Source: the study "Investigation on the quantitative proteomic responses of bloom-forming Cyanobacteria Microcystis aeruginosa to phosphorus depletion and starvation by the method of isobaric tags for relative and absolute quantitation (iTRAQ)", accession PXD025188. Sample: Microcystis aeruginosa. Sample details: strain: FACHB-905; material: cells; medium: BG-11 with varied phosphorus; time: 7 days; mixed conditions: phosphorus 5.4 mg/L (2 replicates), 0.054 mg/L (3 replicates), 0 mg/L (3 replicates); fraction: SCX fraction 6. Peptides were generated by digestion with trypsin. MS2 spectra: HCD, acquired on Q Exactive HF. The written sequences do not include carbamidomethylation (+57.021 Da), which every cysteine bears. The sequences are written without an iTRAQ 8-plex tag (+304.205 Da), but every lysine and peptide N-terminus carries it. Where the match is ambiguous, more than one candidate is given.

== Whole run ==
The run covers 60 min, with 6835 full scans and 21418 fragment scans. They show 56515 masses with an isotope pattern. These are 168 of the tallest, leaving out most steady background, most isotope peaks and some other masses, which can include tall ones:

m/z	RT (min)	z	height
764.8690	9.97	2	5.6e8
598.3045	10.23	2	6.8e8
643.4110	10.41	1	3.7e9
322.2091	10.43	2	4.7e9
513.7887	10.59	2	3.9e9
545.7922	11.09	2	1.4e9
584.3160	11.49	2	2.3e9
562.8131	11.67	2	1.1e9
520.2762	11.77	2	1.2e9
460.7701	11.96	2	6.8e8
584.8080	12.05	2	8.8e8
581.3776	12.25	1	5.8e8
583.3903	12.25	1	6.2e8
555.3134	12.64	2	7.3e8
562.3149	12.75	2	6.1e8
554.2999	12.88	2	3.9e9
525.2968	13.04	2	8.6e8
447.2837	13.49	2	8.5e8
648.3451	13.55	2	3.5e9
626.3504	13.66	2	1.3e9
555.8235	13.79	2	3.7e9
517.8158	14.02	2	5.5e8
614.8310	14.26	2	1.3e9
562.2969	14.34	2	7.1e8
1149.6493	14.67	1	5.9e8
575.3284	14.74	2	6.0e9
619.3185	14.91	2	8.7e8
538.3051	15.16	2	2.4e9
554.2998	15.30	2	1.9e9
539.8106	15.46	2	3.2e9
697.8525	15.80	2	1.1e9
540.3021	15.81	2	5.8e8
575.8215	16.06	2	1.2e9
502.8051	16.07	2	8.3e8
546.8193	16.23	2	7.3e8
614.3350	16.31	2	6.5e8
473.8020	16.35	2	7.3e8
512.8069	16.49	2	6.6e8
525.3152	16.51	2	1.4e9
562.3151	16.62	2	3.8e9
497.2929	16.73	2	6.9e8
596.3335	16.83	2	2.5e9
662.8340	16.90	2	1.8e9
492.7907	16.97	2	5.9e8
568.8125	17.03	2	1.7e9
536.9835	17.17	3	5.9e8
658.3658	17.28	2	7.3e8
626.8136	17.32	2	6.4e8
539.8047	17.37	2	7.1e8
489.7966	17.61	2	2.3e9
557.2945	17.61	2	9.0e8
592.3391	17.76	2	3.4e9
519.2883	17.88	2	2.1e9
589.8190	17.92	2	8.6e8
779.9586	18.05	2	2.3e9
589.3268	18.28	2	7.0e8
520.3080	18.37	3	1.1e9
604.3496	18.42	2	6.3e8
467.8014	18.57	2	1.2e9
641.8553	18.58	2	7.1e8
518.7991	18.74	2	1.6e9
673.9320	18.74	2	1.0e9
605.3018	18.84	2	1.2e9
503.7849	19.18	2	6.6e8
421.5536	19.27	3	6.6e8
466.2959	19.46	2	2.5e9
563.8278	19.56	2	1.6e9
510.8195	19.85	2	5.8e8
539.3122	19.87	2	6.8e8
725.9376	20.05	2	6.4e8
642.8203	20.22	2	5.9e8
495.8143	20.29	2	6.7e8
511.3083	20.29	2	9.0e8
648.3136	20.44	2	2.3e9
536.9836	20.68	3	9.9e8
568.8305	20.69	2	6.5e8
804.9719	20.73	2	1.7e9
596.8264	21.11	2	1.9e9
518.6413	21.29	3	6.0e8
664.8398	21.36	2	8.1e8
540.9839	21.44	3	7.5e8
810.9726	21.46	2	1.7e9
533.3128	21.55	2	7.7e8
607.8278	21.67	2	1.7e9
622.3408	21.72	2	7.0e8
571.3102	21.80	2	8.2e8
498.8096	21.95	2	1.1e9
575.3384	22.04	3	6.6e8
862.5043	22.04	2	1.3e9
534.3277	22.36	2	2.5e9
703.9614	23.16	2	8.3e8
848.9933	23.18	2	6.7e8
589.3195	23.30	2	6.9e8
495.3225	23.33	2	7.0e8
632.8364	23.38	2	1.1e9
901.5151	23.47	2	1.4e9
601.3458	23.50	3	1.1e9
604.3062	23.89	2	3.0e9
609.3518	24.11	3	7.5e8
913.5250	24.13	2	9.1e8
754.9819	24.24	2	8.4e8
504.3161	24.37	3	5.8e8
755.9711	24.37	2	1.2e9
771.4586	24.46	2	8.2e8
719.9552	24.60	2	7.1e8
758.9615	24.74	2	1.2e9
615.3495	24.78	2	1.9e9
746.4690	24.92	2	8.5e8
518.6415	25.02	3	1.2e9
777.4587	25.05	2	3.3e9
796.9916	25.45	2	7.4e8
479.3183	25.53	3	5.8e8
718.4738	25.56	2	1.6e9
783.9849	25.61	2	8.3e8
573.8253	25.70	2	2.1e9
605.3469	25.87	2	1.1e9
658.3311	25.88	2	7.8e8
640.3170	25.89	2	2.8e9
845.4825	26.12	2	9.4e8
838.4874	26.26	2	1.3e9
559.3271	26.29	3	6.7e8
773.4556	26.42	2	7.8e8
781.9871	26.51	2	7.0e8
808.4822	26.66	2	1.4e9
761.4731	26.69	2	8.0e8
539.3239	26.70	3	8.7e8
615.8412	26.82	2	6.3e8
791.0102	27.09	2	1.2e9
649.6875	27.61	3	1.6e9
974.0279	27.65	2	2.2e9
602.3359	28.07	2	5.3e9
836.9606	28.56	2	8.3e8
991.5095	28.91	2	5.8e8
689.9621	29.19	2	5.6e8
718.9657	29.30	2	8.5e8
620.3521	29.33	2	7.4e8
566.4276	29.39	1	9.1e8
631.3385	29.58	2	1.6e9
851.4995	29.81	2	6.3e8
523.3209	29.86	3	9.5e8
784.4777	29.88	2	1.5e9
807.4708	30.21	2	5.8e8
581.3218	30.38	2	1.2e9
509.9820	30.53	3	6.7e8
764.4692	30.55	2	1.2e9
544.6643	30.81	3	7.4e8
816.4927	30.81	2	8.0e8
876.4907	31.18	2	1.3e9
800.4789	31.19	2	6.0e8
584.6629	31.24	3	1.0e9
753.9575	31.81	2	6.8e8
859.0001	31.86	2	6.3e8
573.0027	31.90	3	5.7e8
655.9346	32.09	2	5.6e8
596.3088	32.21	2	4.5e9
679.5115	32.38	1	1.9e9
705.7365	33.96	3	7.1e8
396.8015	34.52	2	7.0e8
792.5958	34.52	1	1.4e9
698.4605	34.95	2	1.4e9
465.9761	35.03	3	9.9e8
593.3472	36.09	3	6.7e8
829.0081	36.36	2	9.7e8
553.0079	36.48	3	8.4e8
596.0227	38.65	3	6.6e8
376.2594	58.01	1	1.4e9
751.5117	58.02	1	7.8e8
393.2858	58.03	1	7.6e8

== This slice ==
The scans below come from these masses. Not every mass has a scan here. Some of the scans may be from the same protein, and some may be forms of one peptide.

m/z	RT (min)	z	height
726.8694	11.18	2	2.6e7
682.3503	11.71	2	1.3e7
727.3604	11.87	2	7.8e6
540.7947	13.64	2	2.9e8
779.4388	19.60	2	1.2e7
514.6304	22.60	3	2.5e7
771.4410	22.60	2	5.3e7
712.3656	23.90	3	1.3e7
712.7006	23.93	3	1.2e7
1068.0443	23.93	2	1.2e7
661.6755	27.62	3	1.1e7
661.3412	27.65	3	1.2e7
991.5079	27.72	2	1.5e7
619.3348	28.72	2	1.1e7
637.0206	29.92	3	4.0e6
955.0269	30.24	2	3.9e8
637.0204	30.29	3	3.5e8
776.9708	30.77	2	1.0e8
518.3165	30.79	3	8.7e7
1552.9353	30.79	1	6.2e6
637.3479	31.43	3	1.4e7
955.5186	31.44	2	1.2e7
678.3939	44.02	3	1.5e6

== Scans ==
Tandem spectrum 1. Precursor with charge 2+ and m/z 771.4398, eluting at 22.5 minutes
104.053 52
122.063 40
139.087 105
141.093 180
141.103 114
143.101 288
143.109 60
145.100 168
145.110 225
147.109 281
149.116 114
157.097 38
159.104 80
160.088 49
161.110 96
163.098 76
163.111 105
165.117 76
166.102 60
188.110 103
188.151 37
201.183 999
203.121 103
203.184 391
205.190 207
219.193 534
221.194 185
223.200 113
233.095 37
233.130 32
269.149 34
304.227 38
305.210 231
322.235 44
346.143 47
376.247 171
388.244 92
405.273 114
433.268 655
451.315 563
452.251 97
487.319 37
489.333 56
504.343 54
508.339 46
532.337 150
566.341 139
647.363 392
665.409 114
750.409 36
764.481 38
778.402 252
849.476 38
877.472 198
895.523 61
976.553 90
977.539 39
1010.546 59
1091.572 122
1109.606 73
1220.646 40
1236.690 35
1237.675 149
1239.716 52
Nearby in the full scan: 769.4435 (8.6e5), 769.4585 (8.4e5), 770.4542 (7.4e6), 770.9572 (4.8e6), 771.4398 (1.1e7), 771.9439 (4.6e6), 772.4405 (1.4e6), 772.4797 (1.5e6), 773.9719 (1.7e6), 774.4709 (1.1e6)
Explained peaks:
b1+	433.268
y1+	451.315
b3+	647.363
b4+	778.402
tag ion	305.210
b5+	877.472
b2+	532.337
y2+	566.341
b7+	1091.572
a1+	405.273
y3+	665.409
y7+	1109.606
y5+	895.523
y6+	1010.546
a2+	504.343
immonium M	104.053
internal-VDM	346.143
y4+	764.481
a5+	849.476
a4+	750.409
Candidate sequences:
1) QVDMVVDK, 99%
Source protein: Nitrogen regulatory protein P-II (glnB, B0JI06)

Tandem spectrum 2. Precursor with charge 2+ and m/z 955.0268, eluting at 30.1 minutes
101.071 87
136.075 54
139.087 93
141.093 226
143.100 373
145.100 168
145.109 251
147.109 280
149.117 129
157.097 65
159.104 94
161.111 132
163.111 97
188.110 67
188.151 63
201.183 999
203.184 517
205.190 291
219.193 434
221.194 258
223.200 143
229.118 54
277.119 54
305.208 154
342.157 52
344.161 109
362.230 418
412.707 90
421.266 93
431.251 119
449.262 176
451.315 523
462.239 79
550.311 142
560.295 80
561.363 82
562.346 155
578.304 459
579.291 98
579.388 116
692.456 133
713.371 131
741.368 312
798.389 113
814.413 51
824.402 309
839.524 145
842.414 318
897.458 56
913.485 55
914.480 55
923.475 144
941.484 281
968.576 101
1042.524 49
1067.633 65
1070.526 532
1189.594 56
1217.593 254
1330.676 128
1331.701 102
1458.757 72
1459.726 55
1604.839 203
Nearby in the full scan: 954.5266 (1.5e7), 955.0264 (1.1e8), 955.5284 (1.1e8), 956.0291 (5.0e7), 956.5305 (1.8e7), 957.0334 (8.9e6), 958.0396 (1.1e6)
Explained peaks:
b7+	1070.526
y1+	451.315
b3+	578.304
b1+	362.230
b5+	842.414
b4+	741.368
b5-H2O+	824.402
b6+	941.484
b8+	1217.593
b2+	449.262
y2-NH3+	562.346
tag ion	305.208
y4+	839.524
b6-H2O+	923.475
a3+	550.311
y3+	692.456
a4+	713.371
b9+	1330.676
b2-H2O+	431.251
y5+	968.576
a2+	421.266
immonium Q	101.071
y2-H2O+	561.363
b3-H2O+	560.295
y6+	1067.633
a8+	1189.594
a6+	913.485
internal-VE	229.118
immonium Y	136.075
internal-EF	277.119
a7+	1042.524
Candidate sequences:
1) GSEYTVEFLQK, 99%
Source protein: Nitrogen regulatory protein P-II (glnB, B0JI06)

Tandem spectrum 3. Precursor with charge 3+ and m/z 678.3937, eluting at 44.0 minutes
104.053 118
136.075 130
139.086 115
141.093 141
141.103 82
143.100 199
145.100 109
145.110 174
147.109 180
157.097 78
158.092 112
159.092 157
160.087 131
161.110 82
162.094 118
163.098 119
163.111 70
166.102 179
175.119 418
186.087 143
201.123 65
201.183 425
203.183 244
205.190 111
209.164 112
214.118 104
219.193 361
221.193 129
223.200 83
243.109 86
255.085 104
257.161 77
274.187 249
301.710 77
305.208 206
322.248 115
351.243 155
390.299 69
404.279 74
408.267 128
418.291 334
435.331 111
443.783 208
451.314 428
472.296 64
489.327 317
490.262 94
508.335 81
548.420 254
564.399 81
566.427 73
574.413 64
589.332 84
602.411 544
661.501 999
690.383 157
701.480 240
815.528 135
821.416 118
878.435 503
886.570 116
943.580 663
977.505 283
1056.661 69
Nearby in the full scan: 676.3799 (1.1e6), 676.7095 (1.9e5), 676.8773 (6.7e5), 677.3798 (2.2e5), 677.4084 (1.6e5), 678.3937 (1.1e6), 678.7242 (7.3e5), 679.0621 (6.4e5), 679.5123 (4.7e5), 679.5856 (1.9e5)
Explained peaks:
b7+	943.580
b3+	602.411
y8+	878.435
y1+	175.119
b1+	418.291
b2+	489.327
y9+	977.505
y2+	274.187
b4+	701.480
y6+	690.383
internal-NA	186.087
b5+	815.528
y7+	821.416
immonium M	104.053
b6+	886.570
y1-NH3+	158.092
internal-VN	214.118
y4+	490.262
internal-NAG	243.109
y5+	589.332
internal-VG	157.097
y2-NH3+	257.161
b8+	1056.661
a1+	390.299
internal-TV	201.123
a3+	574.413
Candidate sequences:
1) IALVNAGIVGMTVSEVR, 99%
Source protein: Nitrogen regulatory protein P-II (glnB, B0JI06)

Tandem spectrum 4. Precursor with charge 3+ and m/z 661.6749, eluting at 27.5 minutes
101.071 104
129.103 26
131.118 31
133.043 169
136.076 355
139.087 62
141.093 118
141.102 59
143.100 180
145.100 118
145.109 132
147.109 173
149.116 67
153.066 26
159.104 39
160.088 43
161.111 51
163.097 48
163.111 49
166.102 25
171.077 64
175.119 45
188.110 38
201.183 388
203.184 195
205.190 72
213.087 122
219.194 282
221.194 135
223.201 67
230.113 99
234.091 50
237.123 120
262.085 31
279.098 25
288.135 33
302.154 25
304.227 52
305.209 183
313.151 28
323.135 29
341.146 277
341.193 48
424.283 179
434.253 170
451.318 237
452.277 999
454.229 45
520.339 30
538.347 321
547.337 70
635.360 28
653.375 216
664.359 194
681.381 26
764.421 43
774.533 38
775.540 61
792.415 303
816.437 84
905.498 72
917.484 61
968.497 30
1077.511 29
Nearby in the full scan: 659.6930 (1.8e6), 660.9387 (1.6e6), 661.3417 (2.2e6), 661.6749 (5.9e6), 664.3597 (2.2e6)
Explained peaks:
b1+	452.277
immonium Y	136.076
y2+	538.347
b4+	792.415
internal-PDQ	341.146
y1+	451.318
y3+	653.375
b3+	664.359
tag ion	305.209
a1+	424.283
immonium C(cam)	133.043
internal-PD	213.087
immonium Q	101.071
y4+	816.437
b5+	905.498
y5+	917.484
internal-CT-CO	234.091
internal-PDQL	454.229
a4+	764.421
internal-CT	262.085
y2-H2O+	520.339
y6+	1077.511
y3-H2O+	635.360
internal-YD	279.098
Candidate sequences:
1) FPDQLCTYDSK via the M+1 peak, 99%
Source protein: Flavoprotein (MAE_61610, B0JKC9)

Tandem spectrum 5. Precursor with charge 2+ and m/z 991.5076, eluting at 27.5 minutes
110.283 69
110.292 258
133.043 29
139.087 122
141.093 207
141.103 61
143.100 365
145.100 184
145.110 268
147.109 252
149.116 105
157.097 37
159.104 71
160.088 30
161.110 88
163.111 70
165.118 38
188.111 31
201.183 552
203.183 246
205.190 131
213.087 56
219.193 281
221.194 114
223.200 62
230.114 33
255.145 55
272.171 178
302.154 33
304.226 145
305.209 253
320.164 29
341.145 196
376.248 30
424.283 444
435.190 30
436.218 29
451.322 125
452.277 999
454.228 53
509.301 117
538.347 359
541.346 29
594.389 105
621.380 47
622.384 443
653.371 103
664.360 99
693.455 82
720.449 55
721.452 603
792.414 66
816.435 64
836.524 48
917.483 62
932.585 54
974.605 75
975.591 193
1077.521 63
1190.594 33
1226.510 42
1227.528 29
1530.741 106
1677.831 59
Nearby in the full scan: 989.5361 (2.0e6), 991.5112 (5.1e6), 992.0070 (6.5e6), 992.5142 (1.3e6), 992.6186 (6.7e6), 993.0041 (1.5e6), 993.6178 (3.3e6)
Explained peaks:
b1+	452.277
a1+	424.283
y2+	538.347
tag ion	305.209
internal-PDQ	341.145
y1+	451.322
y10+	1530.741
y3+	653.371
b3+	664.360
b4+	792.414
y4+	816.435
y6+	1077.521
y5+	917.483
internal-PDQL	454.228
y7+	1190.594
immonium C(cam)	133.043
Candidate sequences:
1) FPDQLCTYDSK, 99%
Source protein: Flavoprotein (MAE_61610, B0JKC9)

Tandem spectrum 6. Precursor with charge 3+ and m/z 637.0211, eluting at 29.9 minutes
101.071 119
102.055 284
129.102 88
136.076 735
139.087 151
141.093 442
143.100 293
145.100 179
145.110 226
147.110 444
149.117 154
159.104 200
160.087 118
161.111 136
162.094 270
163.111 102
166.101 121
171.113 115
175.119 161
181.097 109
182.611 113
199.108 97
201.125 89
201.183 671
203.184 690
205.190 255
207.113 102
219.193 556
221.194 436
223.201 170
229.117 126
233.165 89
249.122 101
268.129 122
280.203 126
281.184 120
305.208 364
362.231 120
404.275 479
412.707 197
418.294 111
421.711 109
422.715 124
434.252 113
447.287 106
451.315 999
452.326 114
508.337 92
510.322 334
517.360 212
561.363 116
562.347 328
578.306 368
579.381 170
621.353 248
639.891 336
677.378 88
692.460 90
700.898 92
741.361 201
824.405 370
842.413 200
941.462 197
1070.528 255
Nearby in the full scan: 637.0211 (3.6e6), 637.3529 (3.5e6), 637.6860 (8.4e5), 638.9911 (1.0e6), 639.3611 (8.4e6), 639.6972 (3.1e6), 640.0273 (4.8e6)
The same neutral mass as scan 2, at another charge and at about the same time. The peaks in common include scan 2's b1+, b3+, b4+, b5+, b7+, y1+ and y3+.
Explained peaks:
y1+	451.315
immonium Y	136.076
b5-H2O+	824.405
b3+	578.306
y2-NH3+	562.347
immonium E	102.055
b7+	1070.528
b4+	741.361
b5+	842.413
y2+	579.381
b1+	362.231
immonium Q	101.071
y2-H2O+	561.363
y3+	692.460
Candidate sequences:
1) GSEYTVEFLQK, 99%
Source protein: Nitrogen regulatory protein P-II (glnB, B0JI06)

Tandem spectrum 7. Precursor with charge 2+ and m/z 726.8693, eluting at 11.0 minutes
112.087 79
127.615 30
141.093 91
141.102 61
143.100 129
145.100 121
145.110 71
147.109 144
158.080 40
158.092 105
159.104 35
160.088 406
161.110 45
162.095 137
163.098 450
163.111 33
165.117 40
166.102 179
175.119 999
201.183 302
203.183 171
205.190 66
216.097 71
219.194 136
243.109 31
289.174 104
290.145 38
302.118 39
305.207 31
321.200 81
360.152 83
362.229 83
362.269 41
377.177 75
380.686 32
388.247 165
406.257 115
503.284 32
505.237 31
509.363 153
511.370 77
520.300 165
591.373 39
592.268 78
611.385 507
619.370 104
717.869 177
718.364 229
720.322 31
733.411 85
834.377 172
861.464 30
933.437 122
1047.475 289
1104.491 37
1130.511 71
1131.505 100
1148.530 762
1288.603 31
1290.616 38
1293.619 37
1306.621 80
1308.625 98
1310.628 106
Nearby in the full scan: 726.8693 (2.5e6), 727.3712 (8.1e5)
Explained peaks:
y1+	175.119
y9+	1047.475
precursor-NH3++	718.364
precursor-H2O++	717.869
y7+	834.377
b2+	520.300
y8+	933.437
b1+	406.257
y1-NH3+	158.092
b3+	619.370
b4+	733.411
y3-NH3+	360.152
immonium R-NH3	112.087
y5+	592.268
y3+	377.177
a3+	591.373
y2+	290.145
b2-NH3+	503.284
y4+	505.237
y6+	720.322
b5+	861.464
Candidate sequences:
1) TNVNQSQSDR, 99%
Source protein: Flavoprotein (MAE_61610, B0JKC9)

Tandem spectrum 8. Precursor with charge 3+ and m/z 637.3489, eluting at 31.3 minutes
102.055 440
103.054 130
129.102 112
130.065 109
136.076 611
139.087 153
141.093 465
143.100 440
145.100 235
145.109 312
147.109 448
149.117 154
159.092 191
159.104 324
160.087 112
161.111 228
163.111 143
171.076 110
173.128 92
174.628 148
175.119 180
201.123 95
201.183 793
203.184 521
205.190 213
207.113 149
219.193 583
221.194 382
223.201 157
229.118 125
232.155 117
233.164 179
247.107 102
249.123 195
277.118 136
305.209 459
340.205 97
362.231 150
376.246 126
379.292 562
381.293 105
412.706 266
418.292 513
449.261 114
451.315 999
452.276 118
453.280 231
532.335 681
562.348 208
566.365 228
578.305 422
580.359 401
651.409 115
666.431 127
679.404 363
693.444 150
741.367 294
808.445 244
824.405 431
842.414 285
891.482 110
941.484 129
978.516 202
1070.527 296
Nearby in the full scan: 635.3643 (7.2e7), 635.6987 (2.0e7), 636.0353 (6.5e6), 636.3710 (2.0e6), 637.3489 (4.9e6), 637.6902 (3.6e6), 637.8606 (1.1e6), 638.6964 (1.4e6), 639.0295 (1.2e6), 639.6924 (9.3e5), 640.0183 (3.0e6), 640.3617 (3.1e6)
Relative to scan 6, this peptide measures about 0.98 Da heavier. The peaks in common include scan 6's b1+, b3+, b4+, b5+, b7+ and y1+. Shifted by that mass: scan 6's y2+ to 580.359, y3+ to 693.444.
Explained peaks:
y1+	451.315
immonium Y	136.076
tag ion	305.209
immonium E	102.055
b5-H2O+	824.405
b3+	578.305
y2+	580.359
b7+	1070.527
b4+	741.367
b5+	842.414
y2-H2O+	562.348
b1+	362.231
y3+	693.444
b6+	941.484
b2+	449.261
Candidate sequences:
1) GSEYTVEFLQ[Deamidated]K, 99%
Source protein: Nitrogen regulatory protein P-II (glnB, B0JI06)

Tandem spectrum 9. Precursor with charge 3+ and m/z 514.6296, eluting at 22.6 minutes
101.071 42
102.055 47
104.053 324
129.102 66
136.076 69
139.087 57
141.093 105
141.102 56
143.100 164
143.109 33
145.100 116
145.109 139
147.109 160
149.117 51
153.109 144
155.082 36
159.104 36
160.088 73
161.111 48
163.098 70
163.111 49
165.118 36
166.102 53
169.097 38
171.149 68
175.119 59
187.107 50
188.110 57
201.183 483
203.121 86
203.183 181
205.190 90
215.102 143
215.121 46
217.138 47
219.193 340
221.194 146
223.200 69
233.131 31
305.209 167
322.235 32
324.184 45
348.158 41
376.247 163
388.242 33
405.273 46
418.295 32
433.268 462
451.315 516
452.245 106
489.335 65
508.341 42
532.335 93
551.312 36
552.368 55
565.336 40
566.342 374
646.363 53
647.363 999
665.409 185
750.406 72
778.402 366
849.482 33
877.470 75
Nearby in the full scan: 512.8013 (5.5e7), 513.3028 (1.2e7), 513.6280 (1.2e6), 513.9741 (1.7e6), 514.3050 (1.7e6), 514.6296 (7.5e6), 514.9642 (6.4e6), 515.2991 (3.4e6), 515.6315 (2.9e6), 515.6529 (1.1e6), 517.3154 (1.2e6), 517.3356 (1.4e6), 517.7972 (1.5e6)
Same neutral mass as scan 1, in a different charge state and at about the same time. Recurring here: that scan's b1+, b2+, b3+, b4+, b5+, y1+, y2+ and y3+.
Explained peaks:
b3+	647.363
y1+	451.315
b1+	433.268
y2+	566.342
b4+	778.402
immonium M	104.053
y3+	665.409
tag ion	305.209
internal-VD	215.102
b2+	532.335
b5+	877.470
a4+	750.406
internal-VD-CO	187.107
a1+	405.273
immonium Q	101.071
Candidate sequences:
1) QVDMVVDK, 99%
Source protein: Nitrogen regulatory protein P-II (glnB, B0JI06)

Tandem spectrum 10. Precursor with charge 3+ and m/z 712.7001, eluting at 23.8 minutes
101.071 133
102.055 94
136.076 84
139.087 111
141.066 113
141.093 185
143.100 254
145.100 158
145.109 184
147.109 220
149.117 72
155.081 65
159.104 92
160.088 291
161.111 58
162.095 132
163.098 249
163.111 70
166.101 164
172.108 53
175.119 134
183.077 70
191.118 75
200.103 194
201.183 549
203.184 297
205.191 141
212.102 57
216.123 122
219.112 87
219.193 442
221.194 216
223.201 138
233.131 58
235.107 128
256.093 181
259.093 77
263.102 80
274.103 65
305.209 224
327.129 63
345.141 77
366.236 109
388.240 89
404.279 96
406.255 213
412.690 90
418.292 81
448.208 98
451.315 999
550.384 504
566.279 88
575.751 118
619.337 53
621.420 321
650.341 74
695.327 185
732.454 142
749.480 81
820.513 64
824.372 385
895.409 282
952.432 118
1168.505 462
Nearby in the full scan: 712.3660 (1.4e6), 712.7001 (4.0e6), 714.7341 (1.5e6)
Explained peaks:
y1+	451.315
y2+	550.384
b8+	1168.505
b4+	824.372
y3+	621.420
b5+	895.409
tag ion	305.209
b1+	406.255
b3+	695.327
internal-GTD-H2O	256.093
y4-NH3+	732.454
immonium Q	101.071
b6+	952.432
immonium E	102.055
b2+	566.279
y4+	749.480
internal-AGTD	345.141
internal-GTD	274.103
y5+	820.513
Candidate sequences:
1) TCEEAGTDFAQAVK via the M+1 peak, 99%
Source protein: Flavoprotein (MAE_61610, B0JKC9)

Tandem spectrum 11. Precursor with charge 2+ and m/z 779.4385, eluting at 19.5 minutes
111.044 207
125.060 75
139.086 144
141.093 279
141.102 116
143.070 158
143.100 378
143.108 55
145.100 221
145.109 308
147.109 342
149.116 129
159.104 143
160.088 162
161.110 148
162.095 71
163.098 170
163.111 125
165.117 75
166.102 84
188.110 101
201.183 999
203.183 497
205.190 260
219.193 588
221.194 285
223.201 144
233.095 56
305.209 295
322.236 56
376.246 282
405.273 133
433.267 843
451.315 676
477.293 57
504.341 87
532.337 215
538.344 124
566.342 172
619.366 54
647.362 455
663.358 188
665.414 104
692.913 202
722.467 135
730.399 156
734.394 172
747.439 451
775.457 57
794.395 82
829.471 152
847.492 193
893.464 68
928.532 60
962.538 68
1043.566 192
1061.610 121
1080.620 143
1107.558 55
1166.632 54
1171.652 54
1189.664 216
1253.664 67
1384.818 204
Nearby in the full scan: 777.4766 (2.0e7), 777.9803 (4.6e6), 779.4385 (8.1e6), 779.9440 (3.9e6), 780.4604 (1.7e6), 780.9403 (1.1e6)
Relative to scan 9, this peptide measures about 16.00 Da heavier. The peaks in common include that scan's b1+, b2+, b3+, y1+, y2+ and y3+. Moved by the same mass: that scan's b4+ to 794.395, b5+ to 893.464.
Explained peaks:
b1+	433.267
y1+	451.315
b3+	647.362
precursor-CH4SO++	747.439
tag ion	305.209
b2+	532.337
b7-CH4SO+	1043.566
y2+	566.342
b4-CH4SO+	730.399
b5-CH4SO+	829.471
a1+	405.273
y7-CH4SO+	1061.610
y3+	665.414
a2+	504.341
b4+	794.395
y6-CH4SO+	962.538
b5+	893.464
b6-CH4SO+	928.532
b7+	1107.558
a3+	619.366
Candidate sequences:
1) QVDM[Oxidation]VVDK, 99%
Source protein: Nitrogen regulatory protein P-II (glnB, B0JI06)

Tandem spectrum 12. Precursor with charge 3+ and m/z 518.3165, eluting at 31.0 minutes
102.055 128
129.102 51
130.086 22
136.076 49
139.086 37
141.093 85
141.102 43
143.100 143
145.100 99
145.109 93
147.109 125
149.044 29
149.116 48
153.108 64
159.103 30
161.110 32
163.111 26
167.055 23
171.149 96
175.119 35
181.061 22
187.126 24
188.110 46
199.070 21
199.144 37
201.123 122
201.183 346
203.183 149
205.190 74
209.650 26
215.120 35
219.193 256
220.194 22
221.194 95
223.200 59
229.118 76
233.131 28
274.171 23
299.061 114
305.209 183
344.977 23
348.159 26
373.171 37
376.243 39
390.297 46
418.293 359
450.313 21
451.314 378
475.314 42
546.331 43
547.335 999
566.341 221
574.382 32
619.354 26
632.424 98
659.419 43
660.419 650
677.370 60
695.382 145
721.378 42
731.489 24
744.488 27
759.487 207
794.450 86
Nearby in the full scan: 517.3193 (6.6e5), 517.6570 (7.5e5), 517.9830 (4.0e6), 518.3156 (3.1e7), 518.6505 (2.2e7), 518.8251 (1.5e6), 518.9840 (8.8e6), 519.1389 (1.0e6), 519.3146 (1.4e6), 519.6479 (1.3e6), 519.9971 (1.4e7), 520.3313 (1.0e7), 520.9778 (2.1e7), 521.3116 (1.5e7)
Explained peaks:
b2+	547.335
b3+	660.419
y1+	451.314
b1+	418.293
y2+	566.341
b4+	759.487
tag ion	305.209
y3+	695.382
immonium E	102.055
internal-VE-CO	201.123
a3+	632.424
internal-VV-CO	171.149
y4+	794.450
internal-VE	229.118
y3-H2O+	677.370
a1+	390.297
internal-VV	199.144
a4+	731.489
Candidate sequences:
1) IEIVVEDK, 99%
Source protein: Nitrogen regulatory protein P-II (glnB, B0JI06)

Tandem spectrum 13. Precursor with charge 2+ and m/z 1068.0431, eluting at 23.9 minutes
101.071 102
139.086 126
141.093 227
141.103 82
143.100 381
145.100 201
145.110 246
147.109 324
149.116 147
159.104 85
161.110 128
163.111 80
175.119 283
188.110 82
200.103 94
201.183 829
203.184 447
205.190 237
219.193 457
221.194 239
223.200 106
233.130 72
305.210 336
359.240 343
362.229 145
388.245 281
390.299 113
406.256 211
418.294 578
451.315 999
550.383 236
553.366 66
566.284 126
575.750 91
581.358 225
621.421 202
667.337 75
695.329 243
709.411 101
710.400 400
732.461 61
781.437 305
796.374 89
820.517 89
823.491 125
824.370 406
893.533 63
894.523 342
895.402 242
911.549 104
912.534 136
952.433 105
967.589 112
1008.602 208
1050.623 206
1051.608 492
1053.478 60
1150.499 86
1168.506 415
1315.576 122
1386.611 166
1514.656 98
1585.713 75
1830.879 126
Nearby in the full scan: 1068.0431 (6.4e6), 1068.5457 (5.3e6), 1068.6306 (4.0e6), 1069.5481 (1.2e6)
Explained peaks:
y1+	451.315
b8+	1168.506
b4+	824.370
tag ion	305.210
b3+	695.329
b5+	895.402
y2+	550.383
b1+	406.256
y3+	621.421
b10+	1386.611
b2+	566.284
b9+	1315.576
y6+	967.589
b6+	952.433
immonium Q	101.071
b11+	1514.656
y5+	820.517
a4+	796.374
b8-H2O+	1150.499
b12+	1585.713
a3+	667.337
y4-NH3+	732.461
b7+	1053.478
Candidate sequences:
1) TCEEAGTDFAQAVK, 99%
Source protein: Flavoprotein (MAE_61610, B0JKC9)

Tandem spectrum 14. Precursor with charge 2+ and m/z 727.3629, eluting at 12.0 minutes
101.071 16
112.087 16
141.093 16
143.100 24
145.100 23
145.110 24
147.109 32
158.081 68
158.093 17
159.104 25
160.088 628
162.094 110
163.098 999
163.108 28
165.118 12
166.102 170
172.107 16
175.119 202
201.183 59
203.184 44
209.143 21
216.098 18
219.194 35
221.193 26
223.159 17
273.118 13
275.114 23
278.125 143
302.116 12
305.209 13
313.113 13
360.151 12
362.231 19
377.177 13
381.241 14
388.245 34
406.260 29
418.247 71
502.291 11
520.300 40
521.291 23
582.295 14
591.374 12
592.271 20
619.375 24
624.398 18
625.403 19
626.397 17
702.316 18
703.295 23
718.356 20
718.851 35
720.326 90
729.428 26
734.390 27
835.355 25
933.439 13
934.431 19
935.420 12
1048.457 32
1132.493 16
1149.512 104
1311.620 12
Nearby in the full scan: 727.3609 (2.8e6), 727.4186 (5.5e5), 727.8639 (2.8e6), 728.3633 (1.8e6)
Against scan 7, this peptide measures about 0.99 Da heavier. Recurring here: scan 7's b1+, b2+, b3+, y1+, y3+, y5+ and y6+. Moved by the same mass: scan 7's b4+ to 734.390, y7+ to 835.355, y8+ to 934.431, y9+ to 1048.457.
Explained peaks:
y1+	175.119
y6+	720.326
b2+	520.300
precursor-NH3++	718.851
y9+	1048.457
b1+	406.260
b4+	734.390
y7+	835.355
b3+	619.375
y6-NH3+	703.295
precursor-H2O++	718.356
y5+	592.271
y8+	934.431
y6-H2O+	702.316
y1-NH3+	158.093
immonium Q	101.071
immonium R-NH3	112.087
y3+	377.177
y2-NH3+	273.118
a3+	591.374
y3-NH3+	360.151
b2-H2O+	502.291
Candidate sequences:
1) TNVN[Deamidated]QSQSDR, 99%
Source protein: Flavoprotein (MAE_61610, B0JKC9)

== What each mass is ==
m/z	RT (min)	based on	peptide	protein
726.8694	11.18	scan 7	TNVNQSQSDR	Flavoprotein (B0JKC9)
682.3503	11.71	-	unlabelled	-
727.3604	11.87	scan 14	TNVN[Deamidated]QSQSDR	Flavoprotein (B0JKC9)
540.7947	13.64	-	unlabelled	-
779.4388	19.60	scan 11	QVDM[Oxidation]VVDK	glnB
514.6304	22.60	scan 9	QVDMVVDK	glnB
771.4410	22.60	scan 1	QVDMVVDK	glnB
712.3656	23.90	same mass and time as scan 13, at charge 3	TCEEAGTDFAQAVK	Flavoprotein (B0JKC9)
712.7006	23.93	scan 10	TCEEAGTDFAQAVK via the M+1 peak	Flavoprotein (B0JKC9)
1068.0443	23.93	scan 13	TCEEAGTDFAQAVK	Flavoprotein (B0JKC9)
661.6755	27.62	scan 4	FPDQLCTYDSK via the M+1 peak	Flavoprotein (B0JKC9)
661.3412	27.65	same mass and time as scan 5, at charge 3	FPDQLCTYDSK	Flavoprotein (B0JKC9)
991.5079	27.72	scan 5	FPDQLCTYDSK	Flavoprotein (B0JKC9)
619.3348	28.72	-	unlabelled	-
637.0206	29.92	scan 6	GSEYTVEFLQK	glnB
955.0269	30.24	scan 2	GSEYTVEFLQK	glnB
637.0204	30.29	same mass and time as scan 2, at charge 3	GSEYTVEFLQK	glnB
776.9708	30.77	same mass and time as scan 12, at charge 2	IEIVVEDK	glnB
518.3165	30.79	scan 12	IEIVVEDK	glnB
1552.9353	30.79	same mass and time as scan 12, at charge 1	IEIVVEDK	glnB
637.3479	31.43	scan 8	GSEYTVEFLQ[Deamidated]K	glnB
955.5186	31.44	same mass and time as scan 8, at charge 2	GSEYTVEFLQ[Deamidated]K	glnB
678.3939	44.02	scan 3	IALVNAGIVGMTVSEVR	glnB

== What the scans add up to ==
- Scans 1, 2, 3, 6, 8, 9, 11 and 12: 4 peptides of Nitrogen regulatory protein P-II (glnB, B0JI06). These scans cover residues 18-34, 48-58 and 61-76 of its 112 residues.
- Scans 4, 5, 7, 10, 13 and 14: 3 peptides of Flavoprotein (MAE_61610, B0JKC9). These scans cover residues 158-168, 391-404 and 414-423 of its 576 residues.